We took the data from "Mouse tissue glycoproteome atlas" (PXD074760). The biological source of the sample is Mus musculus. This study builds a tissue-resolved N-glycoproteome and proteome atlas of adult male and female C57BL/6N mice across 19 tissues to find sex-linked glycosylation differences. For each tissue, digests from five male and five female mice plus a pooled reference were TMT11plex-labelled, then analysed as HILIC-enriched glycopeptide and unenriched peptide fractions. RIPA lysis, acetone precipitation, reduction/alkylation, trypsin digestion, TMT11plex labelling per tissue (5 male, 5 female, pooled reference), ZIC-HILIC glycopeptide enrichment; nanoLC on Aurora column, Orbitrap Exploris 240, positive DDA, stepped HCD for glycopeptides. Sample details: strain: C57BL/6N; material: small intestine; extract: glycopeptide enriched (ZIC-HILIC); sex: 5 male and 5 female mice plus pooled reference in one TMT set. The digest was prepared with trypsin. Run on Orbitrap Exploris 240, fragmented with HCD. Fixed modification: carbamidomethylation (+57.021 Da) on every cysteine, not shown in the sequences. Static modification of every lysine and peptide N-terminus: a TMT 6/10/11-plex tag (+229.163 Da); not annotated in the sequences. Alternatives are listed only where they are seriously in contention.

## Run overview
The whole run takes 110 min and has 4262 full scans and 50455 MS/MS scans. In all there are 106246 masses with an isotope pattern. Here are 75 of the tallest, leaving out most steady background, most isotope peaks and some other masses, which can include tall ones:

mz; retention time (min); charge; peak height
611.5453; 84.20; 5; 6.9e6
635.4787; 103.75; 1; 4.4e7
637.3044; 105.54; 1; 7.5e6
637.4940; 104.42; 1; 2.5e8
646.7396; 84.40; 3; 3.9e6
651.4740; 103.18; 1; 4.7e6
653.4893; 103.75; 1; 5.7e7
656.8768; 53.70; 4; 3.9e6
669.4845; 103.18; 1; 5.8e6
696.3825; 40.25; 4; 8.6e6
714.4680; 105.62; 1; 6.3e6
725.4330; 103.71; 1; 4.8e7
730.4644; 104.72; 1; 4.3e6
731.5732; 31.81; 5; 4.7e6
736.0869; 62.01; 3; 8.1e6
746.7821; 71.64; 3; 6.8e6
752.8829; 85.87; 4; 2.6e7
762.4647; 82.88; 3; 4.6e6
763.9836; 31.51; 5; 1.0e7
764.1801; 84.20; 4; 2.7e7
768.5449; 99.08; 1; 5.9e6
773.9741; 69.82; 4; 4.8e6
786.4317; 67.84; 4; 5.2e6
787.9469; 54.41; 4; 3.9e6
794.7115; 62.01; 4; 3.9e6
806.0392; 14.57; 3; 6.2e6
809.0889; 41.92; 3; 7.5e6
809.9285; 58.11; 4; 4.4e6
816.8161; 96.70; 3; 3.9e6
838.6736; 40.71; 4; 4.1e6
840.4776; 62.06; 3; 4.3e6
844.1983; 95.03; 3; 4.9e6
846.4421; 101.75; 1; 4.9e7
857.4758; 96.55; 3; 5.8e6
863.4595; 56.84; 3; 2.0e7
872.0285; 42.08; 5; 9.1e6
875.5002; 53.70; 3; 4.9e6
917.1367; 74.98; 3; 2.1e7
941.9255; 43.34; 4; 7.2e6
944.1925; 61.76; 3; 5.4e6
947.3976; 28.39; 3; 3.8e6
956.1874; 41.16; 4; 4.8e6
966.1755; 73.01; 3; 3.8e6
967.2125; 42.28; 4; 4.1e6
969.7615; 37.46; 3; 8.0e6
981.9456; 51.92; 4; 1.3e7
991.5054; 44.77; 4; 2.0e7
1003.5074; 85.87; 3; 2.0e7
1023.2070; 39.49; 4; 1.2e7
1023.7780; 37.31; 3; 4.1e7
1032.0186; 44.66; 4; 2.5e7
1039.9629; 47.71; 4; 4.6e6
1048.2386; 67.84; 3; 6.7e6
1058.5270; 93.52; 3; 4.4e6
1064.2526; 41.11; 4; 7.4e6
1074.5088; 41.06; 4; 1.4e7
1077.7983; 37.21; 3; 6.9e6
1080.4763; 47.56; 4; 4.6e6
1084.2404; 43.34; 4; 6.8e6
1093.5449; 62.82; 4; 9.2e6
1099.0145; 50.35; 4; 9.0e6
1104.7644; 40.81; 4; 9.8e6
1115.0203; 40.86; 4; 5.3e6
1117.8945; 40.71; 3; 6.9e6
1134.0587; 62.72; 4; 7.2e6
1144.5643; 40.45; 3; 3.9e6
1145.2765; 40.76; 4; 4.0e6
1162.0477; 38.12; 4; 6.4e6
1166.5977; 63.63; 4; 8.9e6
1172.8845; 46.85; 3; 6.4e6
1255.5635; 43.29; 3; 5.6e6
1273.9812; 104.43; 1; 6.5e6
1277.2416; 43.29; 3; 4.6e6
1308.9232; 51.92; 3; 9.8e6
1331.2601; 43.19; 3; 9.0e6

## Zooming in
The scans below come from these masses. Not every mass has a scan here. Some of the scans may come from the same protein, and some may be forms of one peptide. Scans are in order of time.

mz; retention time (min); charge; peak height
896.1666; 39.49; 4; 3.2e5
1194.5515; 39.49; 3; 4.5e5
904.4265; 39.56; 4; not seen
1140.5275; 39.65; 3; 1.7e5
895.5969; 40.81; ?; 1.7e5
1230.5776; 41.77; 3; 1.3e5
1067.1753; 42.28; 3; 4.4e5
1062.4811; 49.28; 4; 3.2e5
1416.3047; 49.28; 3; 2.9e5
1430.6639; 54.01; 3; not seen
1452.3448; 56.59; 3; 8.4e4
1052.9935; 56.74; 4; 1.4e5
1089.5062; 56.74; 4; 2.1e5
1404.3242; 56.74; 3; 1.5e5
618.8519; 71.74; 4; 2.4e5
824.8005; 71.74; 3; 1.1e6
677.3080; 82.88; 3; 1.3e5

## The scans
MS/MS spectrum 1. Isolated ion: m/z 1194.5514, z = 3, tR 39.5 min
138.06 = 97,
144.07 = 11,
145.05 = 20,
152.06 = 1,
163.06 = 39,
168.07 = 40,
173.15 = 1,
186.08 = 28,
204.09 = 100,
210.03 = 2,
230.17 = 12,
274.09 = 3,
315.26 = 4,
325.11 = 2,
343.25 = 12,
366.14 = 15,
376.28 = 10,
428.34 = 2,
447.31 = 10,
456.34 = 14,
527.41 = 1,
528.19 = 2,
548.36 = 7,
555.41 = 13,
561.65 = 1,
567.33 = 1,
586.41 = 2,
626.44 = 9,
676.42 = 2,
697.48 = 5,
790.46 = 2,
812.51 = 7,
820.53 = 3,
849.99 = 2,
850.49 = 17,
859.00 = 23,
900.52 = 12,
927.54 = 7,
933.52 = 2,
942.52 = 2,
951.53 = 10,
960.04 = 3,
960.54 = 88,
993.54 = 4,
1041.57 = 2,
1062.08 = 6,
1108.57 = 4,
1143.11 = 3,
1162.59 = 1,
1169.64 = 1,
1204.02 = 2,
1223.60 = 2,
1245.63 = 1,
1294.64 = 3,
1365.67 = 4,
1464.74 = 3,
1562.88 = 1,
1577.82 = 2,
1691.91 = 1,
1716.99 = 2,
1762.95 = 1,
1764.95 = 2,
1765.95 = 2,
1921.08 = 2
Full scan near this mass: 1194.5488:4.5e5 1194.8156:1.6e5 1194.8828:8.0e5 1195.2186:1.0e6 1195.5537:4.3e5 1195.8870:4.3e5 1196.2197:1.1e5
Peptide matches:
1. LIVAADDN(HexNAc2Hex9)QTAK [0.90]
Protein: Sucrase-isomaltase, intestinal (Sis, F8VQM5)
Ions assigned:
138.06 = 97 (HexNAc fragment oxonium),
144.07 = 11 (HexNAc fragment oxonium),
145.05 = 20 (?),
152.06 = 1 (?),
163.06 = 39 (?),
168.07 = 40 (HexNAc-2H2O oxonium),
173.15 = 1 (?),
186.08 = 28 (HexNAc-H2O oxonium),
204.09 = 100 (HexNAc oxonium),
210.03 = 2 (?),
230.17 = 12 (cleaved tag),
274.09 = 3 (?),
315.26 = 4 (a1),
325.11 = 2 (?),
343.25 = 12 (b1),
366.14 = 15 (HexHexNAc oxonium),
376.28 = 10 (y1),
428.34 = 2 (a2),
447.31 = 10 (y2),
456.34 = 14 (b2),
527.41 = 1 (a3),
528.19 = 2 (Hex2HexNAc oxonium),
548.36 = 7 (y3),
555.41 = 13 (b3),
561.65 = 1 (?),
567.33 = 1 (?),
586.41 = 2 (?),
626.44 = 9 (b4),
676.42 = 2 (y4),
697.48 = 5 (b5),
790.46 = 2 (y5),
812.51 = 7 (b6),
820.53 = 3 (?),
849.99 = 2 (?),
850.49 = 17 (?),
859.00 = 23 (Y0 2+),
900.52 = 12 (?),
927.54 = 7 (b7),
933.52 = 2 (?),
942.52 = 2 (?),
951.53 = 10 (?),
960.04 = 3 (?),
960.54 = 88 (Y1 2+),
993.54 = 4 (?),
1041.57 = 2 (b8),
1062.08 = 6 (Y2 2+),
1108.57 = 4 (?),
1143.11 = 3 (Y3 2+),
1162.59 = 1 (y9),
1169.64 = 1 (b9),
1204.02 = 2 (?),
1223.60 = 2 (?),
1245.63 = 1 (?),
1294.64 = 3 (?),
1365.67 = 4 (?),
1464.74 = 3 (?),
1562.88 = 1 (?),
1577.82 = 2 (?),
1691.91 = 1 (?),
1716.99 = 2 (Y0),
1762.95 = 1 (?),
1764.95 = 2 (?),
1765.95 = 2 (?),
1921.08 = 2 (?)

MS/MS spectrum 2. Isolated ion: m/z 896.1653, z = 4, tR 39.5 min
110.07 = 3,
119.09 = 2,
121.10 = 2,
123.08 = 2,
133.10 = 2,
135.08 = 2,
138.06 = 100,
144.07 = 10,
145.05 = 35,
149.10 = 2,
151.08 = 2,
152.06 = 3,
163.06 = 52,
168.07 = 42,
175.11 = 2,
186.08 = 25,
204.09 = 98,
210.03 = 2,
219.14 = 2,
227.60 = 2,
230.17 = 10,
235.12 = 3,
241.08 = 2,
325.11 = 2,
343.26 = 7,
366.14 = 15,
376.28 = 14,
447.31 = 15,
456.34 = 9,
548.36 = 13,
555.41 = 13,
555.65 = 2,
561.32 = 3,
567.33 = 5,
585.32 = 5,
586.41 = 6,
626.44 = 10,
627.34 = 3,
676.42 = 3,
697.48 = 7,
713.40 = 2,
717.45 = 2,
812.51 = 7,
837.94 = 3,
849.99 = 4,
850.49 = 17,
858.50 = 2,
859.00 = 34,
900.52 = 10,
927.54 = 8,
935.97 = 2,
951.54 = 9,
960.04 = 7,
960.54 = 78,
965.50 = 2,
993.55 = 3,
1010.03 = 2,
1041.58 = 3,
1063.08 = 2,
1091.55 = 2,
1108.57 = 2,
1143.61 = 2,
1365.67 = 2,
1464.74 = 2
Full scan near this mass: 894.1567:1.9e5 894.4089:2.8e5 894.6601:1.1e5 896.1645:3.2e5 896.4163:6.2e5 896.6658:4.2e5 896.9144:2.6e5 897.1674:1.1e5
Peptide matches:
1. LIVAADDN(HexNAc2Hex9)QTAK [0.90]
Protein: Sucrase-isomaltase, intestinal (Sis, F8VQM5)
Ions assigned:
110.07 = 3 (?),
119.09 = 2 (?),
121.10 = 2 (?),
123.08 = 2 (?),
133.10 = 2 (?),
135.08 = 2 (?),
138.06 = 100 (HexNAc fragment oxonium),
144.07 = 10 (HexNAc fragment oxonium),
145.05 = 35 (?),
149.10 = 2 (?),
151.08 = 2 (?),
152.06 = 3 (?),
163.06 = 52 (?),
168.07 = 42 (HexNAc-2H2O oxonium),
175.11 = 2 (?),
186.08 = 25 (HexNAc-H2O oxonium),
204.09 = 98 (HexNAc oxonium),
210.03 = 2 (?),
219.14 = 2 (?),
227.60 = 2 (?),
230.17 = 10 (cleaved tag),
235.12 = 3 (?),
241.08 = 2 (?),
325.11 = 2 (?),
343.26 = 7 (b1),
366.14 = 15 (HexHexNAc oxonium),
376.28 = 14 (y1),
447.31 = 15 (y2),
456.34 = 9 (b2),
548.36 = 13 (y3),
555.41 = 13 (b3),
555.65 = 2 (?),
561.32 = 3 (?),
567.33 = 5 (?),
585.32 = 5 (?),
586.41 = 6 (?),
626.44 = 10 (b4),
627.34 = 3 (?),
676.42 = 3 (y4),
697.48 = 7 (b5),
713.40 = 2 (?),
717.45 = 2 (?),
812.51 = 7 (b6),
837.94 = 3 (?),
849.99 = 4 (?),
850.49 = 17 (?),
858.50 = 2 (?),
859.00 = 34 (Y0 2+),
900.52 = 10 (?),
927.54 = 8 (b7),
935.97 = 2 (?),
951.54 = 9 (?),
960.04 = 7 (?),
960.54 = 78 (Y1 2+),
965.50 = 2 (?),
993.55 = 3 (?),
1010.03 = 2 (?),
1041.58 = 3 (b8),
1063.08 = 2 (?),
1091.55 = 2 (y8),
1108.57 = 2 (?),
1143.61 = 2 (?),
1365.67 = 2 (?),
1464.74 = 2 (?)

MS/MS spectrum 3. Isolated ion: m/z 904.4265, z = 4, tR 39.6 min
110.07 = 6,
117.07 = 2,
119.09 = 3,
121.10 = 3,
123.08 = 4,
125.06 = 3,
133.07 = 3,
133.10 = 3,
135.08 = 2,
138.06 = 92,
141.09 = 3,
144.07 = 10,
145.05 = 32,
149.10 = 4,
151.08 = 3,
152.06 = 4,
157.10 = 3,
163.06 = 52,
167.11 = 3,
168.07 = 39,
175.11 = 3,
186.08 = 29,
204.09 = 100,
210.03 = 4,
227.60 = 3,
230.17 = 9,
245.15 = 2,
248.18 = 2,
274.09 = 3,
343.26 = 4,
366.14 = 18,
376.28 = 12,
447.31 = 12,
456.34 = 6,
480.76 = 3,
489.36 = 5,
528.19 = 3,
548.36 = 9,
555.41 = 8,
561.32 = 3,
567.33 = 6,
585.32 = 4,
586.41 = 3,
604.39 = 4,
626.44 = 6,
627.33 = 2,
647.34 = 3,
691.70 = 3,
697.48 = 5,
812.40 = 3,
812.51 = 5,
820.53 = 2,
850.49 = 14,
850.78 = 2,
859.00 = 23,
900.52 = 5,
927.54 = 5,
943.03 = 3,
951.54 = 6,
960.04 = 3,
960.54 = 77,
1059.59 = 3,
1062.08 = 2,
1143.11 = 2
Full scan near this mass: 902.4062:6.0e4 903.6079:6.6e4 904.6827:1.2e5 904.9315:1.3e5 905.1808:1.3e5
Peptide matches:
1. LIVAADDNQTAK plus an N-glycan near 1898 Da; its composition is open [0.90]
Protein: Sucrase-isomaltase, intestinal (Sis, F8VQM5)
Ions assigned:
110.07 = 6 (?),
117.07 = 2 (?),
119.09 = 3 (?),
121.10 = 3 (?),
123.08 = 4 (?),
125.06 = 3 (?),
133.07 = 3 (?),
133.10 = 3 (?),
135.08 = 2 (?),
138.06 = 92 (HexNAc fragment oxonium),
141.09 = 3 (?),
144.07 = 10 (HexNAc fragment oxonium),
145.05 = 32 (?),
149.10 = 4 (?),
151.08 = 3 (?),
152.06 = 4 (?),
157.10 = 3 (?),
163.06 = 52 (?),
167.11 = 3 (?),
168.07 = 39 (HexNAc-2H2O oxonium),
175.11 = 3 (?),
186.08 = 29 (HexNAc-H2O oxonium),
204.09 = 100 (HexNAc oxonium),
210.03 = 4 (?),
227.60 = 3 (?),
230.17 = 9 (cleaved tag),
245.15 = 2 (?),
248.18 = 2 (?),
274.09 = 3 (NeuAc-H2O oxonium),
343.26 = 4 (b1),
366.14 = 18 (HexHexNAc oxonium),
376.28 = 12 (y1),
447.31 = 12 (y2),
456.34 = 6 (b2),
480.76 = 3 (?),
489.36 = 5 (?),
528.19 = 3 (Hex2HexNAc oxonium),
548.36 = 9 (y3),
555.41 = 8 (b3),
561.32 = 3 (?),
567.33 = 6 (?),
585.32 = 4 (?),
586.41 = 3 (?),
604.39 = 4 (?),
626.44 = 6 (b4),
627.33 = 2 (?),
647.34 = 3 (?),
691.70 = 3 (?),
697.48 = 5 (b5),
812.40 = 3 (?),
812.51 = 5 (b6),
820.53 = 2 (?),
850.49 = 14 (?),
850.78 = 2 (?),
859.00 = 23 (Y0 2+),
900.52 = 5 (?),
927.54 = 5 (b7),
943.03 = 3 (?),
951.54 = 6 (?),
960.04 = 3 (?),
960.54 = 77 (Y1 2+),
1059.59 = 3 (?),
1062.08 = 2 (Y2 2+),
1143.11 = 2 (Y3 2+)

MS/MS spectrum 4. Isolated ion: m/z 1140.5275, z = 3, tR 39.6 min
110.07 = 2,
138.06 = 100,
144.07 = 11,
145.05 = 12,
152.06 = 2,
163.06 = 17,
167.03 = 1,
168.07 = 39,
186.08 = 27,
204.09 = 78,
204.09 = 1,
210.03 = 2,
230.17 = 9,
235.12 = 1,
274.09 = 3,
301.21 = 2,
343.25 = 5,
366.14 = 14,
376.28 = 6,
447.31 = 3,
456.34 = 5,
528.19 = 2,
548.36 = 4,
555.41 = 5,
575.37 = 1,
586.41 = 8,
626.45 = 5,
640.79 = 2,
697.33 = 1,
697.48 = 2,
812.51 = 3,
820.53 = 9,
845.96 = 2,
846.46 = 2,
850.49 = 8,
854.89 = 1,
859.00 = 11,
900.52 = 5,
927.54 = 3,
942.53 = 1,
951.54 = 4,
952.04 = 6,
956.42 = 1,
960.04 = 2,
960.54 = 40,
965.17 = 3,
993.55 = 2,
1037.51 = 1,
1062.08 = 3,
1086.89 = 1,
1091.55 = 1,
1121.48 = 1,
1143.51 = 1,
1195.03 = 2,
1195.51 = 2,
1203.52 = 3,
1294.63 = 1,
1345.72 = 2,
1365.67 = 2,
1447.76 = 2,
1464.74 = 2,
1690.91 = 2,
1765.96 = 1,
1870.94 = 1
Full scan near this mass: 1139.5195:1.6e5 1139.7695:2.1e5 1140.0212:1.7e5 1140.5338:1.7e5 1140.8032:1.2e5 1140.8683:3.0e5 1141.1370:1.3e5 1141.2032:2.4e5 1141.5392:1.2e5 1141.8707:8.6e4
Peptide matches:
1. LIVAADDN(HexNAc2Hex8)QTAK [0.90]
Protein: Sucrase-isomaltase, intestinal (Sis, F8VQM5)
Ions assigned:
110.07 = 2 (?),
138.06 = 100 (HexNAc fragment oxonium),
144.07 = 11 (HexNAc fragment oxonium),
145.05 = 12 (?),
152.06 = 2 (?),
163.06 = 17 (?),
167.03 = 1 (?),
168.07 = 39 (HexNAc-2H2O oxonium),
186.08 = 27 (HexNAc-H2O oxonium),
204.09 = 78 (HexNAc oxonium),
204.09 = 1 (?),
210.03 = 2 (?),
230.17 = 9 (cleaved tag),
235.12 = 1 (?),
274.09 = 3 (?),
301.21 = 2 (?),
343.25 = 5 (b1),
366.14 = 14 (HexHexNAc oxonium),
376.28 = 6 (y1),
447.31 = 3 (y2),
456.34 = 5 (b2),
528.19 = 2 (Hex2HexNAc oxonium),
548.36 = 4 (y3),
555.41 = 5 (b3),
575.37 = 1 (?),
586.41 = 8 (?),
626.45 = 5 (b4),
640.79 = 2 (?),
697.33 = 1 (?),
697.48 = 2 (b5),
812.51 = 3 (b6),
820.53 = 9 (?),
845.96 = 2 (?),
846.46 = 2 (?),
850.49 = 8 (?),
854.89 = 1 (?),
859.00 = 11 (Y0 2+),
900.52 = 5 (?),
927.54 = 3 (b7),
942.53 = 1 (?),
951.54 = 4 (?),
952.04 = 6 (?),
956.42 = 1 (?),
960.04 = 2 (?),
960.54 = 40 (Y1 2+),
965.17 = 3 (?),
993.55 = 2 (?),
1037.51 = 1 (?),
1062.08 = 3 (Y2 2+),
1086.89 = 1 (?),
1091.55 = 1 (y8),
1121.48 = 1 (?),
1143.51 = 1 (?),
1195.03 = 2 (?),
1195.51 = 2 (?),
1203.52 = 3 (?),
1294.63 = 1 (?),
1345.72 = 2 (?),
1365.67 = 2 (?),
1447.76 = 2 (?),
1464.74 = 2 (?),
1690.91 = 2 (?),
1765.96 = 1 (?),
1870.94 = 1 (?)

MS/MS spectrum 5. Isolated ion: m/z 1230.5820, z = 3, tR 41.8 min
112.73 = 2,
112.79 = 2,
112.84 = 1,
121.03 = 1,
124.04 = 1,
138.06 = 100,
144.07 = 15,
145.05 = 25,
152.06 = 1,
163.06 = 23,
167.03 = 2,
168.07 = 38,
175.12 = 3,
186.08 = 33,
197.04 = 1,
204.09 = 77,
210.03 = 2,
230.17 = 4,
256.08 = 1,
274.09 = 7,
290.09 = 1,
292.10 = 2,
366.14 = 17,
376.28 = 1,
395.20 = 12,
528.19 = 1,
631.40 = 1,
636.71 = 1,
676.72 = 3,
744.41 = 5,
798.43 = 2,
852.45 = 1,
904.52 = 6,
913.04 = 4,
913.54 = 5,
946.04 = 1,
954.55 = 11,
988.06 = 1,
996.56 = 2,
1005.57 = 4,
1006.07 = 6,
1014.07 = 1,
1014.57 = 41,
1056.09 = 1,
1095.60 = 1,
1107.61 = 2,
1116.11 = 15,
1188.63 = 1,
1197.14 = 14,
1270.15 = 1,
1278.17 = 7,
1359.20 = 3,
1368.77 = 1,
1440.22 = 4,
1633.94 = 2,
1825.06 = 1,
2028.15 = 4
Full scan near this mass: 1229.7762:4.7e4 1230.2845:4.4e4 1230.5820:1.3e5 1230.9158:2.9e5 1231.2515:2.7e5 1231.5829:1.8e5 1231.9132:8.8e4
Peptide matches:
1. NLTSTVLKDGYR plus an N-glycan near 1865 Da; its composition is open [0.90]
Protein: Sucrase-isomaltase, intestinal (Sis, F8VQM5)
Ions assigned:
112.73 = 2 (?),
112.79 = 2 (?),
112.84 = 1 (?),
121.03 = 1 (?),
124.04 = 1 (?),
138.06 = 100 (HexNAc fragment oxonium),
144.07 = 15 (HexNAc fragment oxonium),
145.05 = 25 (?),
152.06 = 1 (?),
163.06 = 23 (?),
167.03 = 2 (?),
168.07 = 38 (HexNAc-2H2O oxonium),
175.12 = 3 (y1),
186.08 = 33 (HexNAc-H2O oxonium),
197.04 = 1 (?),
204.09 = 77 (HexNAc oxonium),
210.03 = 2 (?),
230.17 = 4 (cleaved tag),
256.08 = 1 (?),
274.09 = 7 (?),
290.09 = 1 (?),
292.10 = 2 (?),
366.14 = 17 (HexHexNAc oxonium),
376.28 = 1 (?),
395.20 = 12 (y3),
528.19 = 1 (Hex2HexNAc oxonium),
631.40 = 1 (?),
636.71 = 1 (?),
676.72 = 3 (Y1 3+),
744.41 = 5 (Y2 3+),
798.43 = 2 (Y3 3+),
852.45 = 1 (Y4 3+),
904.52 = 6 (?),
913.04 = 4 (Y0 2+),
913.54 = 5 (Y0 2+ 13C),
946.04 = 1 (?),
954.55 = 11 (?),
988.06 = 1 (?),
996.56 = 2 (?),
1005.57 = 4 (?),
1006.07 = 6 (?),
1014.07 = 1 (?),
1014.57 = 41 (Y1 2+),
1056.09 = 1 (?),
1095.60 = 1 (?),
1107.61 = 2 (?),
1116.11 = 15 (Y2 2+),
1188.63 = 1 (?),
1197.14 = 14 (Y3 2+),
1270.15 = 1 (?),
1278.17 = 7 (Y4 2+),
1359.20 = 3 (Y5 2+),
1368.77 = 1 (y10),
1440.22 = 4 (?),
1633.94 = 2 (b11-NH3),
1825.06 = 1 (Y0),
2028.15 = 4 (Y1)

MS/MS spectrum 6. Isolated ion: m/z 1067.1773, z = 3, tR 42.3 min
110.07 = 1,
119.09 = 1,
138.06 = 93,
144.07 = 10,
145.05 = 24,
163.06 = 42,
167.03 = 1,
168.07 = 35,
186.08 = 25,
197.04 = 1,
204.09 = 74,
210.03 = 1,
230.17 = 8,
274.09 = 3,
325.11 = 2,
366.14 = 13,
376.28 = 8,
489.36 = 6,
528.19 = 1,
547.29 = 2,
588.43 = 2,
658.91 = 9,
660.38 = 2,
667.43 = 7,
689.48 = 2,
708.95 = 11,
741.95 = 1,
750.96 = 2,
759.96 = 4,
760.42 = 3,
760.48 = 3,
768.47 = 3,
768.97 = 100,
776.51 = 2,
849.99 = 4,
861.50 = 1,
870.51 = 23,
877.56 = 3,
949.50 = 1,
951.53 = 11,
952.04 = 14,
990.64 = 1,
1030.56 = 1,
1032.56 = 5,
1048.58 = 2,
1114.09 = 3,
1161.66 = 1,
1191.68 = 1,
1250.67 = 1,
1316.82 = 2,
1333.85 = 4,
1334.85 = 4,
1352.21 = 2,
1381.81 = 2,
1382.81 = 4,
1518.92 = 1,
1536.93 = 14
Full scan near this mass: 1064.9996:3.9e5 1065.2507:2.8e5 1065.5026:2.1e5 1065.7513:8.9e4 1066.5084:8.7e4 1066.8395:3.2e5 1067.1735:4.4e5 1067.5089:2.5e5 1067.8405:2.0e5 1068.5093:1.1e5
Peptide matches:
1. NLTSTVLK carrying about 1865 Da of N-glycan of unsettled composition, taking the precursor as the M+1 isotope peak [0.90]
Protein: Sucrase-isomaltase, intestinal (Sis, F8VQM5)
Ions assigned:
110.07 = 1 (?),
119.09 = 1 (?),
138.06 = 93 (HexNAc fragment oxonium),
144.07 = 10 (HexNAc fragment oxonium),
145.05 = 24 (?),
163.06 = 42 (?),
167.03 = 1 (?),
168.07 = 35 (HexNAc-2H2O oxonium),
186.08 = 25 (HexNAc-H2O oxonium),
197.04 = 1 (?),
204.09 = 74 (HexNAc oxonium),
210.03 = 1 (?),
230.17 = 8 (cleaved tag),
274.09 = 3 (?),
325.11 = 2 (?),
366.14 = 13 (HexHexNAc oxonium),
376.28 = 8 (y1),
489.36 = 6 (y2),
528.19 = 1 (Hex2HexNAc oxonium),
547.29 = 2 (?),
588.43 = 2 (y3),
658.91 = 9 (?),
660.38 = 2 (?),
667.43 = 7 (Y0 2+),
689.48 = 2 (y4),
708.95 = 11 (?),
741.95 = 1 (?),
750.96 = 2 (?),
759.96 = 4 (?),
760.42 = 3 (?),
760.48 = 3 (?),
768.47 = 3 (?),
768.97 = 100 (Y1 2+),
776.51 = 2 (y5),
849.99 = 4 (?),
861.50 = 1 (?),
870.51 = 23 (Y2 2+),
877.56 = 3 (y6),
949.50 = 1 (?),
951.53 = 11 (Y3 2+),
952.04 = 14 (Y3 2+ 13C),
990.64 = 1 (y7),
1030.56 = 1 (?),
1032.56 = 5 (Y4 2+),
1048.58 = 2 (?),
1114.09 = 3 (?),
1161.66 = 1 (?),
1191.68 = 1 (?),
1250.67 = 1 (?),
1316.82 = 2 (?),
1333.85 = 4 (Y0),
1334.85 = 4 (Y0 13C),
1352.21 = 2 (?),
1381.81 = 2 (?),
1382.81 = 4 (?),
1518.92 = 1 (?),
1536.93 = 14 (Y1)

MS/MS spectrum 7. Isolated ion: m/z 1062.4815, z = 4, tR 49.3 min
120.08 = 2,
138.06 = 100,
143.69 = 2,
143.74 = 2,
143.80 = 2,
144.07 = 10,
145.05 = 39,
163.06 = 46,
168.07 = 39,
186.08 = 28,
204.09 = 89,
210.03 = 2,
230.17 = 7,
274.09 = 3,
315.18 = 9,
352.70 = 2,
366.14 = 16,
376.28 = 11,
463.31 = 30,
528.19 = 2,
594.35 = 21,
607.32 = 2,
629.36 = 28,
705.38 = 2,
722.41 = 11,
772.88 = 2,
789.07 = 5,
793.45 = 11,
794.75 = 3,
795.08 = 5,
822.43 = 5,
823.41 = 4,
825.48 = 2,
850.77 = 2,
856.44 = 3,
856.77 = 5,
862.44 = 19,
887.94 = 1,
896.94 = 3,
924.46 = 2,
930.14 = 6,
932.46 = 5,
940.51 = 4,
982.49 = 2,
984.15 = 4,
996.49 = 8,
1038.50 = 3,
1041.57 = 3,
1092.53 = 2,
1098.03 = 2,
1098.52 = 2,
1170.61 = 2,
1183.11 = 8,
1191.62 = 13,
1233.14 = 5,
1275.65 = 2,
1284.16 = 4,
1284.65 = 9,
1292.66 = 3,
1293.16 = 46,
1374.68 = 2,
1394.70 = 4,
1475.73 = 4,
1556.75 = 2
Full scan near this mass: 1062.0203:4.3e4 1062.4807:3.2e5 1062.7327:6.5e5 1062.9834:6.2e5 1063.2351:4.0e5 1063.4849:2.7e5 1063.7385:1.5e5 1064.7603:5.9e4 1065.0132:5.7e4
Peptide matches:
1. RQDPVSWNETFAQMSK, glycosylated (about 1865 Da of glycan, composition uncertain) [0.90]
Protein: Sucrase-isomaltase, intestinal (Sis, F8VQM5)
Ions assigned:
120.08 = 2 (Imm-F),
138.06 = 100 (HexNAc fragment oxonium),
143.69 = 2 (?),
143.74 = 2 (?),
143.80 = 2 (?),
144.07 = 10 (HexNAc fragment oxonium),
145.05 = 39 (?),
163.06 = 46 (?),
168.07 = 39 (HexNAc-2H2O oxonium),
186.08 = 28 (HexNAc-H2O oxonium),
204.09 = 89 (HexNAc oxonium),
210.03 = 2 (?),
230.17 = 7 (cleaved tag),
274.09 = 3 (?),
315.18 = 9 (b3 2+),
352.70 = 2 (y4-H2O 2+),
366.14 = 16 (HexHexNAc oxonium),
376.28 = 11 (y1),
463.31 = 30 (y2),
528.19 = 2 (Hex2HexNAc oxonium),
594.35 = 21 (y3),
607.32 = 2 (?),
629.36 = 28 (b3),
705.38 = 2 (y4-NH3),
722.41 = 11 (y4),
772.88 = 2 (?),
789.07 = 5 (?),
793.45 = 11 (y5),
794.75 = 3 (Y0 3+),
795.08 = 5 (Y0 3+ 13C),
822.43 = 5 (?),
823.41 = 4 (?),
825.48 = 2 (b5),
850.77 = 2 (?),
856.44 = 3 (?),
856.77 = 5 (?),
862.44 = 19 (Y1 3+),
887.94 = 1 (?),
896.94 = 3 (?),
924.46 = 2 (?),
930.14 = 6 (Y2 3+),
932.46 = 5 (?),
940.51 = 4 (y6),
982.49 = 2 (?),
984.15 = 4 (Y3 3+),
996.49 = 8 (?),
1038.50 = 3 (?),
1041.57 = 3 (y7),
1092.53 = 2 (?),
1098.03 = 2 (?),
1098.52 = 2 (?),
1170.61 = 2 (y8),
1183.11 = 8 (?),
1191.62 = 13 (Y0 2+),
1233.14 = 5 (?),
1275.65 = 2 (?),
1284.16 = 4 (?),
1284.65 = 9 (y9),
1292.66 = 3 (?),
1293.16 = 46 (Y1 2+),
1374.68 = 2 (?),
1394.70 = 4 (Y2 2+),
1475.73 = 4 (Y3 2+),
1556.75 = 2 (Y4 2+)

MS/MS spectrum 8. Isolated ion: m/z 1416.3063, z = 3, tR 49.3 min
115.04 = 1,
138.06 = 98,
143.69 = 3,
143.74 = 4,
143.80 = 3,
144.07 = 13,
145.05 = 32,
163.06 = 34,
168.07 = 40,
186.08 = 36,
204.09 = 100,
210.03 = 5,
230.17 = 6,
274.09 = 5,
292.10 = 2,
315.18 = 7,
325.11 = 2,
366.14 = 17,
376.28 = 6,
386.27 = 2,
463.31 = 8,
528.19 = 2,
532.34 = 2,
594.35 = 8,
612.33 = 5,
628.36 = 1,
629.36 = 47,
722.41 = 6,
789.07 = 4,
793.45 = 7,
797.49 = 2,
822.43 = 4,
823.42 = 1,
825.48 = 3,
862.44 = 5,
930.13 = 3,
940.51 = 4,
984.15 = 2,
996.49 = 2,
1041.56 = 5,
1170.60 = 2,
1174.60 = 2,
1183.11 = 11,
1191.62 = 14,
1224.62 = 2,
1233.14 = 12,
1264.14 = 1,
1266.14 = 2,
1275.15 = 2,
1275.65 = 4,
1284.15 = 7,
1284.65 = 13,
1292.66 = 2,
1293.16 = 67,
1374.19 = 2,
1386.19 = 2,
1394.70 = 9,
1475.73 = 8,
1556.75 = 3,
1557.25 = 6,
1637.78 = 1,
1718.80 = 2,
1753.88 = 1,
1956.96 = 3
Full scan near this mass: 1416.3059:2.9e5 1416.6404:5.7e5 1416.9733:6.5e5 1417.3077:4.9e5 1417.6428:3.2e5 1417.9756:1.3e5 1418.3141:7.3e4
Peptide matches:
1. RQDPVSWNETFAQMSK carrying about 1865 Da of N-glycan of unsettled composition [0.90]
Protein: Sucrase-isomaltase, intestinal (Sis, F8VQM5)
Ions assigned:
115.04 = 1 (?),
138.06 = 98 (HexNAc fragment oxonium),
143.69 = 3 (?),
143.74 = 4 (?),
143.80 = 3 (?),
144.07 = 13 (HexNAc fragment oxonium),
145.05 = 32 (?),
163.06 = 34 (?),
168.07 = 40 (HexNAc-2H2O oxonium),
186.08 = 36 (HexNAc-H2O oxonium),
204.09 = 100 (HexNAc oxonium),
210.03 = 5 (?),
230.17 = 6 (cleaved tag),
274.09 = 5 (?),
292.10 = 2 (?),
315.18 = 7 (b3 2+),
325.11 = 2 (?),
366.14 = 17 (HexHexNAc oxonium),
376.28 = 6 (y1),
386.27 = 2 (b1),
463.31 = 8 (y2),
528.19 = 2 (Hex2HexNAc oxonium),
532.34 = 2 (?),
594.35 = 8 (y3),
612.33 = 5 (b3-NH3),
628.36 = 1 (?),
629.36 = 47 (b3),
722.41 = 6 (y4),
789.07 = 4 (?),
793.45 = 7 (y5),
797.49 = 2 (a5),
822.43 = 4 (?),
823.42 = 1 (?),
825.48 = 3 (b5),
862.44 = 5 (Y1 3+),
930.13 = 3 (Y2 3+),
940.51 = 4 (y6),
984.15 = 2 (Y3 3+),
996.49 = 2 (?),
1041.56 = 5 (y7),
1170.60 = 2 (y8),
1174.60 = 2 (?),
1183.11 = 11 (?),
1191.62 = 14 (Y0 2+),
1224.62 = 2 (?),
1233.14 = 12 (?),
1264.14 = 1 (?),
1266.14 = 2 (?),
1275.15 = 2 (?),
1275.65 = 4 (?),
1284.15 = 7 (?),
1284.65 = 13 (y9),
1292.66 = 2 (?),
1293.16 = 67 (Y1 2+),
1374.19 = 2 (?),
1386.19 = 2 (?),
1394.70 = 9 (Y2 2+),
1475.73 = 8 (Y3 2+),
1556.75 = 3 (Y4 2+),
1557.25 = 6 (Y4 2+ 13C),
1637.78 = 1 (Y5 2+),
1718.80 = 2 (?),
1753.88 = 1 (y13),
1956.96 = 3 (?)

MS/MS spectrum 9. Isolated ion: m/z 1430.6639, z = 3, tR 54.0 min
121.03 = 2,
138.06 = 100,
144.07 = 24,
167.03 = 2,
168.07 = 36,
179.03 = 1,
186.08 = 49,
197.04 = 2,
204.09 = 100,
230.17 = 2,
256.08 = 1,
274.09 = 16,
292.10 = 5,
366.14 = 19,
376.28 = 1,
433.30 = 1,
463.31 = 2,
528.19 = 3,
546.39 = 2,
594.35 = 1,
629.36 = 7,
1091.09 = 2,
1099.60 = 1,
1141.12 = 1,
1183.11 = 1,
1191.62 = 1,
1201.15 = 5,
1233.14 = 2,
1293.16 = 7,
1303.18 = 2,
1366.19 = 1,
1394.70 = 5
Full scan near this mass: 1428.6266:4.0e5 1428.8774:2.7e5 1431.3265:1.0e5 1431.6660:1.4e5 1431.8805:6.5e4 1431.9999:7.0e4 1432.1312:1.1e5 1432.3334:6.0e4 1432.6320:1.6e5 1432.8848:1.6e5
Peptide matches:
1. RQDPVSWNETFAQMSK plus an N-glycan near 1908 Da; its composition is open [0.90]
Protein: Sucrase-isomaltase, intestinal (Sis, F8VQM5)
Ions assigned:
121.03 = 2 (?),
138.06 = 100 (HexNAc fragment oxonium),
144.07 = 24 (HexNAc fragment oxonium),
167.03 = 2 (?),
168.07 = 36 (HexNAc-2H2O oxonium),
179.03 = 1 (?),
186.08 = 49 (HexNAc-H2O oxonium),
197.04 = 2 (?),
204.09 = 100 (HexNAc oxonium),
230.17 = 2 (cleaved tag),
256.08 = 1 (?),
274.09 = 16 (?),
292.10 = 5 (?),
366.14 = 19 (HexHexNAc oxonium),
376.28 = 1 (y1),
433.30 = 1 (?),
463.31 = 2 (y2),
528.19 = 3 (Hex2HexNAc oxonium),
546.39 = 2 (?),
594.35 = 1 (y3),
629.36 = 7 (b3),
1091.09 = 2 (?),
1099.60 = 1 (?),
1141.12 = 1 (?),
1183.11 = 1 (?),
1191.62 = 1 (Y0 2+),
1201.15 = 5 (?),
1233.14 = 2 (?),
1293.16 = 7 (Y1 2+),
1303.18 = 2 (?),
1366.19 = 1 (?),
1394.70 = 5 (Y2 2+)

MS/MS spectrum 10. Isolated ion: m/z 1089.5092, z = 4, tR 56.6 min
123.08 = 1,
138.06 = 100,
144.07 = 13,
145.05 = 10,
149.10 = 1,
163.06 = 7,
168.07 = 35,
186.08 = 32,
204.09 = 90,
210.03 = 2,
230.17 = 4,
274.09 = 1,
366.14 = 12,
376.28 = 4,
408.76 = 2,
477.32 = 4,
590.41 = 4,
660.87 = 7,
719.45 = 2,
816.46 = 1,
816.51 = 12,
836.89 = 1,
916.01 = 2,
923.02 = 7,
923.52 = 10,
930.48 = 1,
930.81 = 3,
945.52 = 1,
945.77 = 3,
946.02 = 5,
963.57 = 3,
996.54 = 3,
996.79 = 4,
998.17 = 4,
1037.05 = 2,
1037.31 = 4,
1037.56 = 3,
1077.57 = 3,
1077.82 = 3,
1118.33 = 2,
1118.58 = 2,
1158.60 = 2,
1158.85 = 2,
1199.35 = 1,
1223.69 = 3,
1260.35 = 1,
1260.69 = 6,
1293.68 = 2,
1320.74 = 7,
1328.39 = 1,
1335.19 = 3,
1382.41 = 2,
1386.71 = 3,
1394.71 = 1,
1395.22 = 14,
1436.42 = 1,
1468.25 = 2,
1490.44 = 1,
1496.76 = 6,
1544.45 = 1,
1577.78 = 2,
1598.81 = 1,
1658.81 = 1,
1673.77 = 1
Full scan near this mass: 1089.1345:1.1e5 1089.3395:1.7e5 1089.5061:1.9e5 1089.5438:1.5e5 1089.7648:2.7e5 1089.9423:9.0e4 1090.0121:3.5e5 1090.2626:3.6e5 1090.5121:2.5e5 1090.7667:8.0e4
Peptide matches:
1. CRNDTLNYPPYFPELTK carrying about 1769 Da of N-glycan of unsettled composition [0.90]
Protein: Sucrase-isomaltase, intestinal (Sis, F8VQM5)
Ions assigned:
123.08 = 1 (?),
138.06 = 100 (HexNAc fragment oxonium),
144.07 = 13 (HexNAc fragment oxonium),
145.05 = 10 (?),
149.10 = 1 (?),
163.06 = 7 (?),
168.07 = 35 (HexNAc-2H2O oxonium),
186.08 = 32 (HexNAc-H2O oxonium),
204.09 = 90 (HexNAc oxonium),
210.03 = 2 (?),
230.17 = 4 (cleaved tag),
274.09 = 1 (?),
366.14 = 12 (HexHexNAc oxonium),
376.28 = 4 (y1),
408.76 = 2 (y5 2+),
477.32 = 4 (y2),
590.41 = 4 (y3),
660.87 = 7 (y9 2+),
719.45 = 2 (y4),
816.46 = 1 (?),
816.51 = 12 (y5),
836.89 = 1 (?),
916.01 = 2 (?),
923.02 = 7 (?),
923.52 = 10 (?),
930.48 = 1 (Y1 3+),
930.81 = 3 (Y1 3+ 13C),
945.52 = 1 (?),
945.77 = 3 (?),
946.02 = 5 (?),
963.57 = 3 (y6),
996.54 = 3 (?),
996.79 = 4 (?),
998.17 = 4 (Y2 3+),
1037.05 = 2 (?),
1037.31 = 4 (?),
1037.56 = 3 (?),
1077.57 = 3 (?),
1077.82 = 3 (?),
1118.33 = 2 (?),
1118.58 = 2 (?),
1158.60 = 2 (?),
1158.85 = 2 (?),
1199.35 = 1 (?),
1223.69 = 3 (y8),
1260.35 = 1 (?),
1260.69 = 6 (?),
1293.68 = 2 (Y0 2+),
1320.74 = 7 (y9),
1328.39 = 1 (?),
1335.19 = 3 (?),
1382.41 = 2 (?),
1386.71 = 3 (?),
1394.71 = 1 (?),
1395.22 = 14 (Y1 2+),
1436.42 = 1 (?),
1468.25 = 2 (Y1+Fuc 2+),
1490.44 = 1 (?),
1496.76 = 6 (Y2 2+),
1544.45 = 1 (?),
1577.78 = 2 (Y3 2+),
1598.81 = 1 (?),
1658.81 = 1 (Y4 2+),
1673.77 = 1 (?)

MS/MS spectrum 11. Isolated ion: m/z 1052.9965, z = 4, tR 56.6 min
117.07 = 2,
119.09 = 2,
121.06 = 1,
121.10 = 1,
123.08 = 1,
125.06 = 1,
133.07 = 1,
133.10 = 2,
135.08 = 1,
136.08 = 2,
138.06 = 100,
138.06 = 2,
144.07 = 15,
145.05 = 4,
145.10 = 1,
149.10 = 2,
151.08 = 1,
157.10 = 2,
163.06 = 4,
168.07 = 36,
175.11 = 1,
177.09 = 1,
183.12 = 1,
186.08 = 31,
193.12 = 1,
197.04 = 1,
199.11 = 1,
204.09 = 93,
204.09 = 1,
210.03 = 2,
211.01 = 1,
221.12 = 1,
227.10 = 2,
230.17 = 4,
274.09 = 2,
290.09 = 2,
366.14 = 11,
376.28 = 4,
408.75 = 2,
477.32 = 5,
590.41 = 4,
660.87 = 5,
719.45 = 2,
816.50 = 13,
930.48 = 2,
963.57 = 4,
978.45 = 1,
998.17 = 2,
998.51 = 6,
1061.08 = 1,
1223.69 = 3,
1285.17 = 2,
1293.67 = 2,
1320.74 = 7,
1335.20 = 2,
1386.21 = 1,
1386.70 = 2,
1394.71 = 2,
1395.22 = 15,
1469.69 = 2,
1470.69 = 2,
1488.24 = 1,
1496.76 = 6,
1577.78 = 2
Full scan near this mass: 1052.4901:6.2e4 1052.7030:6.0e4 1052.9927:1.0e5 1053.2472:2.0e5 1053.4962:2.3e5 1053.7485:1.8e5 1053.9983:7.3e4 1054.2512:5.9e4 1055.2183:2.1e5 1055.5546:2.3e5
Peptide matches:
1. CRNDTLNYPPYFPELTK, glycosylated (about 1623 Da of glycan, composition uncertain) [0.90]
Protein: Sucrase-isomaltase, intestinal (Sis, F8VQM5)
Ions assigned:
117.07 = 2 (?),
119.09 = 2 (?),
121.06 = 1 (?),
121.10 = 1 (?),
123.08 = 1 (?),
125.06 = 1 (?),
133.07 = 1 (?),
133.10 = 2 (?),
135.08 = 1 (?),
136.08 = 2 (Imm-Y),
138.06 = 100 (HexNAc fragment oxonium),
138.06 = 2 (?),
144.07 = 15 (HexNAc fragment oxonium),
145.05 = 4 (?),
145.10 = 1 (?),
149.10 = 2 (?),
151.08 = 1 (?),
157.10 = 2 (?),
163.06 = 4 (?),
168.07 = 36 (HexNAc-2H2O oxonium),
175.11 = 1 (?),
177.09 = 1 (?),
183.12 = 1 (?),
186.08 = 31 (HexNAc-H2O oxonium),
193.12 = 1 (?),
197.04 = 1 (?),
199.11 = 1 (int(PE-CO)),
204.09 = 93 (HexNAc oxonium),
204.09 = 1 (?),
210.03 = 2 (?),
211.01 = 1 (?),
221.12 = 1 (?),
227.10 = 2 (int(PE)),
230.17 = 4 (cleaved tag),
274.09 = 2 (?),
290.09 = 2 (?),
366.14 = 11 (HexHexNAc oxonium),
376.28 = 4 (y1),
408.75 = 2 (y5 2+),
477.32 = 5 (y2),
590.41 = 4 (y3),
660.87 = 5 (y9 2+),
719.45 = 2 (y4),
816.50 = 13 (y5),
930.48 = 2 (Y1 3+),
963.57 = 4 (y6),
978.45 = 1 (?),
998.17 = 2 (Y2 3+),
998.51 = 6 (Y2 3+ 13C),
1061.08 = 1 (?),
1223.69 = 3 (y8),
1285.17 = 2 (?),
1293.67 = 2 (Y0 2+),
1320.74 = 7 (y9),
1335.20 = 2 (?),
1386.21 = 1 (?),
1386.70 = 2 (?),
1394.71 = 2 (?),
1395.22 = 15 (Y1 2+),
1469.69 = 2 (?),
1470.69 = 2 (?),
1488.24 = 1 (?),
1496.76 = 6 (Y2 2+),
1577.78 = 2 (Y3 2+)

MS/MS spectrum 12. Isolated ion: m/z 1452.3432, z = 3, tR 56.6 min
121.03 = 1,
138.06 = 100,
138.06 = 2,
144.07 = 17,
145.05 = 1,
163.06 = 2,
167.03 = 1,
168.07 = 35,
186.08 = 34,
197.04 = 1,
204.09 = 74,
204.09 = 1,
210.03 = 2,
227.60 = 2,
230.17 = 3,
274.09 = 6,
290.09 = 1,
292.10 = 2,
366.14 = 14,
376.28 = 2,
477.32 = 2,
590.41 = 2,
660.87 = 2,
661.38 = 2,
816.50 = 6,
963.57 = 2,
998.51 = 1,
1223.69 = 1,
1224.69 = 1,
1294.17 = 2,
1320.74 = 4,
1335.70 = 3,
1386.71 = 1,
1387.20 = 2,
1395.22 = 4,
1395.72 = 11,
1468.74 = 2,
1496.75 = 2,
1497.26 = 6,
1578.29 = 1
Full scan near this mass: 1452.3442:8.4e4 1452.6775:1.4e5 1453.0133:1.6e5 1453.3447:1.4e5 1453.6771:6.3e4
Peptide matches:
1. CRNDTLNYPPYFPELTK carrying about 1769 Da of N-glycan of unsettled composition [0.90]
Protein: Sucrase-isomaltase, intestinal (Sis, F8VQM5)
Ions assigned:
121.03 = 1 (?),
138.06 = 100 (HexNAc fragment oxonium),
138.06 = 2 (?),
144.07 = 17 (HexNAc fragment oxonium),
145.05 = 1 (?),
163.06 = 2 (?),
167.03 = 1 (?),
168.07 = 35 (HexNAc-2H2O oxonium),
186.08 = 34 (HexNAc-H2O oxonium),
197.04 = 1 (?),
204.09 = 74 (HexNAc oxonium),
204.09 = 1 (?),
210.03 = 2 (?),
227.60 = 2 (?),
230.17 = 3 (cleaved tag),
274.09 = 6 (?),
290.09 = 1 (?),
292.10 = 2 (?),
366.14 = 14 (HexHexNAc oxonium),
376.28 = 2 (y1),
477.32 = 2 (y2),
590.41 = 2 (y3),
660.87 = 2 (y9 2+),
661.38 = 2 (y9 2+ 13C),
816.50 = 6 (y5),
963.57 = 2 (y6),
998.51 = 1 (?),
1223.69 = 1 (y8),
1224.69 = 1 (y8 13C),
1294.17 = 2 (?),
1320.74 = 4 (y9),
1335.70 = 3 (?),
1386.71 = 1 (?),
1387.20 = 2 (?),
1395.22 = 4 (Y1 2+),
1395.72 = 11 (Y1 2+ 13C),
1468.74 = 2 (?),
1496.75 = 2 (Y2 2+),
1497.26 = 6 (?),
1578.29 = 1 (?)

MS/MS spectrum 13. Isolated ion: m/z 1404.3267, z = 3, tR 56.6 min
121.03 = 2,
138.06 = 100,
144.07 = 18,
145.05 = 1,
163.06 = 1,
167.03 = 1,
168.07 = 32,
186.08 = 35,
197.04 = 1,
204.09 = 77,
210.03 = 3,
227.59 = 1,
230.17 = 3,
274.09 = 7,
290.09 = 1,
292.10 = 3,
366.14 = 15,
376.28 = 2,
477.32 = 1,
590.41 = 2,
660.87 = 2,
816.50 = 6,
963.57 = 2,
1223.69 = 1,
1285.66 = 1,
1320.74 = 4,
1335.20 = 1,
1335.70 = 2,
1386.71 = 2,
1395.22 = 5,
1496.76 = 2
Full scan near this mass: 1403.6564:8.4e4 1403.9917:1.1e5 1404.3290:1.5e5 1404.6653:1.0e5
Peptide matches:
1. CRNDTLNYPPYFPELTK with an N-glycan of about 1623 Da, composition not settled, taking the precursor as the M+2 isotope peak [0.90]
Protein: Sucrase-isomaltase, intestinal (Sis, F8VQM5)
Ions assigned:
121.03 = 2 (?),
138.06 = 100 (HexNAc fragment oxonium),
144.07 = 18 (HexNAc fragment oxonium),
145.05 = 1 (?),
163.06 = 1 (?),
167.03 = 1 (?),
168.07 = 32 (HexNAc-2H2O oxonium),
186.08 = 35 (HexNAc-H2O oxonium),
197.04 = 1 (?),
204.09 = 77 (HexNAc oxonium),
210.03 = 3 (?),
227.59 = 1 (?),
230.17 = 3 (cleaved tag),
274.09 = 7 (?),
290.09 = 1 (?),
292.10 = 3 (?),
366.14 = 15 (HexHexNAc oxonium),
376.28 = 2 (y1),
477.32 = 1 (y2),
590.41 = 2 (y3),
660.87 = 2 (y9 2+),
816.50 = 6 (y5),
963.57 = 2 (y6),
1223.69 = 1 (y8),
1285.66 = 1 (?),
1320.74 = 4 (y9),
1335.20 = 1 (?),
1335.70 = 2 (?),
1386.71 = 2 (?),
1395.22 = 5 (Y1 2+),
1496.76 = 2 (Y2 2+)

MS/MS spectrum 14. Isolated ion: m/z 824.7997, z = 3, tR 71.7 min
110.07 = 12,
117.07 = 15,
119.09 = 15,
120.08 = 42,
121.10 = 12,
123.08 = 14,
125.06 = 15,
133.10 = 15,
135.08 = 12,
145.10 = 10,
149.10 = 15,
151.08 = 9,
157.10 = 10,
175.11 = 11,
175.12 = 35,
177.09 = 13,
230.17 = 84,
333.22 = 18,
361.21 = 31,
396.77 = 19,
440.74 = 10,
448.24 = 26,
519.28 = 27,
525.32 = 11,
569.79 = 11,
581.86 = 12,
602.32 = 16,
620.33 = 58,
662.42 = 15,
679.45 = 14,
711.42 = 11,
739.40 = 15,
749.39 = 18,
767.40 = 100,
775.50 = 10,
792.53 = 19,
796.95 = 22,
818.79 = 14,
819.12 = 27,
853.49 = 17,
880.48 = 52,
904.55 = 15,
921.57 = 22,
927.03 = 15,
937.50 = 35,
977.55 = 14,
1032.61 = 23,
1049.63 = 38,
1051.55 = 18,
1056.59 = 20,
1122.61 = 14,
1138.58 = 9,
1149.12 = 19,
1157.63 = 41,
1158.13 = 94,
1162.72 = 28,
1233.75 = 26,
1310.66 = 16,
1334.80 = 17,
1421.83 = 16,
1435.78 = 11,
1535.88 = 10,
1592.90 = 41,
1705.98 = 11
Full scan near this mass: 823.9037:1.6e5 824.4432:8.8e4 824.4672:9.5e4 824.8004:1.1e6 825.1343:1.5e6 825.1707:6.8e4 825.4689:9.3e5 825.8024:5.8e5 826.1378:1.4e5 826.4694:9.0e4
Peptide matches:
1. MSATFIGNSTAIQELFKR [0.90]
Ions assigned:
110.07 = 12 (?),
117.07 = 15 (?),
119.09 = 15 (?),
120.08 = 42 (Imm-F),
121.10 = 12 (?),
123.08 = 14 (?),
125.06 = 15 (?),
133.10 = 15 (?),
135.08 = 12 (?),
145.10 = 10 (?),
149.10 = 15 (?),
151.08 = 9 (?),
157.10 = 10 (?),
175.11 = 11 (?),
175.12 = 35 (y1),
177.09 = 13 (?),
230.17 = 84 (cleaved tag),
333.22 = 18 (a1),
361.21 = 31 (b1),
396.77 = 19 (y4 2+),
440.74 = 10 (?),
448.24 = 26 (b2),
519.28 = 27 (b3),
525.32 = 11 (y6 2+),
569.79 = 11 (?),
581.86 = 12 (y7 2+),
602.32 = 16 (b4-H2O),
620.33 = 58 (b4),
662.42 = 15 (y3-NH3),
679.45 = 14 (y3),
711.42 = 11 (y10 2+),
739.40 = 15 (a5),
749.39 = 18 (b5-H2O),
767.40 = 100 (b5),
775.50 = 10 (y4-NH3),
792.53 = 19 (y4),
796.95 = 22 (y12 2+),
818.79 = 14 (parent-H2O 3+),
819.12 = 27 (parent-NH3 3+),
853.49 = 17 (y13 2+),
880.48 = 52 (b6),
904.55 = 15 (y5-NH3),
921.57 = 22 (y5),
927.03 = 15 (y14 2+),
937.50 = 35 (b7),
977.55 = 14 (y15 2+),
1032.61 = 23 (y6-NH3),
1049.63 = 38 (y6),
1051.55 = 18 (b8),
1056.59 = 20 (y17 2+),
1122.61 = 14 (?),
1138.58 = 9 (b9),
1149.12 = 19 (?),
1157.63 = 41 (?),
1158.13 = 94 (?),
1162.72 = 28 (y7),
1233.75 = 26 (y8),
1310.66 = 16 (b11),
1334.80 = 17 (y9),
1421.83 = 16 (y10),
1435.78 = 11 (?),
1535.88 = 10 (y11),
1592.90 = 41 (y12),
1705.98 = 11 (y13)

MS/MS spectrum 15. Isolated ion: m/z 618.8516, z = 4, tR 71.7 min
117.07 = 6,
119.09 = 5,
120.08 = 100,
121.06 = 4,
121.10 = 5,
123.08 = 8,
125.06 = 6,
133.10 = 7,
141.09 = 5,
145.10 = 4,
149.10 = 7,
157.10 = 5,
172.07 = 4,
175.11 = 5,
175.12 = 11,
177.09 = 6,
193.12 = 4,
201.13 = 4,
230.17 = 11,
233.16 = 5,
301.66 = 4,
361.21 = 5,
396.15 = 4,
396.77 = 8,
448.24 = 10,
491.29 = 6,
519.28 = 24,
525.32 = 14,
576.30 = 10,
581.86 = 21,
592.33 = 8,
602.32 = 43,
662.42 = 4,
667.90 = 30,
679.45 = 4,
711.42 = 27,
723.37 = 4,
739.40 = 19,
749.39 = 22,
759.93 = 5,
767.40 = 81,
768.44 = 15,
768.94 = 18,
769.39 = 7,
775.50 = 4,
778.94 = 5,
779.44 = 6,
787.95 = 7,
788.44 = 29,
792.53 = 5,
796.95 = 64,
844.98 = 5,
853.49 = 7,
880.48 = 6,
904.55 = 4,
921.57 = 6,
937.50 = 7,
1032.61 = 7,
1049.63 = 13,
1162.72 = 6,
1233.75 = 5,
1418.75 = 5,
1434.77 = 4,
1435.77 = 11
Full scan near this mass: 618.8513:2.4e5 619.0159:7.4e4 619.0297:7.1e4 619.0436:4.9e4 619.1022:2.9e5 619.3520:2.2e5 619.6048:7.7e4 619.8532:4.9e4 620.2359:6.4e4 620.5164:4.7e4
The same neutral mass as scan 14, at another charge and at about the same time. The peaks in common include that scan's y6, y6 2+, y7, y7 2+, y8, y10 2+, y12 2+ and y13 2+.
Peptide matches:
1. MSATFIGNSTAIQELFKR [0.85]
2. something else [0.15]
Ions assigned:
117.07 = 6 (?),
119.09 = 5 (?),
120.08 = 100 (Imm-F),
121.06 = 4 (?),
121.10 = 5 (?),
123.08 = 8 (?),
125.06 = 6 (?),
133.10 = 7 (?),
141.09 = 5 (?),
145.10 = 4 (?),
149.10 = 7 (?),
157.10 = 5 (?),
172.07 = 4 (int(GN)),
175.11 = 5 (?),
175.12 = 11 (y1),
177.09 = 6 (?),
193.12 = 4 (?),
201.13 = 4 (?),
230.17 = 11 (cleaved tag),
233.16 = 5 (?),
301.66 = 4 (?),
361.21 = 5 (b1),
396.15 = 4 (?),
396.77 = 8 (y4 2+),
448.24 = 10 (b2),
491.29 = 6 (a3),
519.28 = 24 (b3),
525.32 = 14 (y6 2+),
576.30 = 10 (?),
581.86 = 21 (y7 2+),
592.33 = 8 (?),
602.32 = 43 (b4-H2O),
662.42 = 4 (y3-NH3),
667.90 = 30 (y9 2+),
679.45 = 4 (y3),
711.42 = 27 (y10 2+),
723.37 = 4 (?),
739.40 = 19 (a5),
749.39 = 22 (b5-H2O),
759.93 = 5 (y11-NH3 2+),
767.40 = 81 (b5),
768.44 = 15 (y11 2+),
768.94 = 18 (y11 2+ 13C),
769.39 = 7 (?),
775.50 = 4 (y4-NH3),
778.94 = 5 (?),
779.44 = 6 (?),
787.95 = 7 (y12-H2O 2+),
788.44 = 29 (y12-NH3 2+),
792.53 = 5 (y4),
796.95 = 64 (y12 2+),
844.98 = 5 (y13-NH3 2+),
853.49 = 7 (y13 2+),
880.48 = 6 (b6),
904.55 = 4 (y5-NH3),
921.57 = 6 (y5),
937.50 = 7 (b7),
1032.61 = 7 (y6-NH3),
1049.63 = 13 (y6),
1162.72 = 6 (y7),
1233.75 = 5 (y8),
1418.75 = 5 (?),
1434.77 = 4 (?),
1435.77 = 11 (?)

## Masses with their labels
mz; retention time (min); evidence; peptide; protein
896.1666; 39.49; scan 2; LIVAADDN(HexNAc2Hex9)QTAK; Sis
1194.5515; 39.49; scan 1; LIVAADDN(HexNAc2Hex9)QTAK; Sis
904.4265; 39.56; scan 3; LIVAADDNQTAK, glycosylated (about 1898 Da of glycan, composition uncertain); Sis
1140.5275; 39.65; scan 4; LIVAADDN(HexNAc2Hex8)QTAK; Sis
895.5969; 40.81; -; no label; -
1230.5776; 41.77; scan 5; NLTSTVLKDGYR, glycosylated (about 1865 Da of glycan, composition uncertain); Sis
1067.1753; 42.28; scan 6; NLTSTVLK with an N-glycan of about 1865 Da, composition not settled, taking the precursor as the M+1 isotope peak; Sis
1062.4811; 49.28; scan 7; RQDPVSWNETFAQMSK carrying about 1865 Da of N-glycan of unsettled composition; Sis
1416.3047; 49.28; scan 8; RQDPVSWNETFAQMSK with an N-glycan of about 1865 Da, composition not settled; Sis
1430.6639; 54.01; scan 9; RQDPVSWNETFAQMSK, glycosylated (about 1908 Da of glycan, composition uncertain); Sis
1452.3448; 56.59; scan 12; CRNDTLNYPPYFPELTK plus an N-glycan near 1769 Da; its composition is open; Sis
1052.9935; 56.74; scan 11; CRNDTLNYPPYFPELTK carrying about 1623 Da of N-glycan of unsettled composition; Sis
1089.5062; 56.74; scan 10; CRNDTLNYPPYFPELTK plus an N-glycan near 1769 Da; its composition is open; Sis
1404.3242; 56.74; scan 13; CRNDTLNYPPYFPELTK carrying about 1623 Da of N-glycan of unsettled composition, taking the precursor as the M+2 isotope peak; Sis
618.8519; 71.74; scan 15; MSATFIGNSTAIQELFKR; -
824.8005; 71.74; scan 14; MSATFIGNSTAIQELFKR; -
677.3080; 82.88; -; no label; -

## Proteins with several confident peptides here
- Scans 1, 2, 3, 4, 5, 6, 7, 8, 9, 10, 11, 12 and 13: 5 peptides of Sucrase-isomaltase, intestinal (Sis, F8VQM5). These scans cover residues 1401-1417, 1556-1571, 1701-1712 and 1742-1753 of its 1818 residues.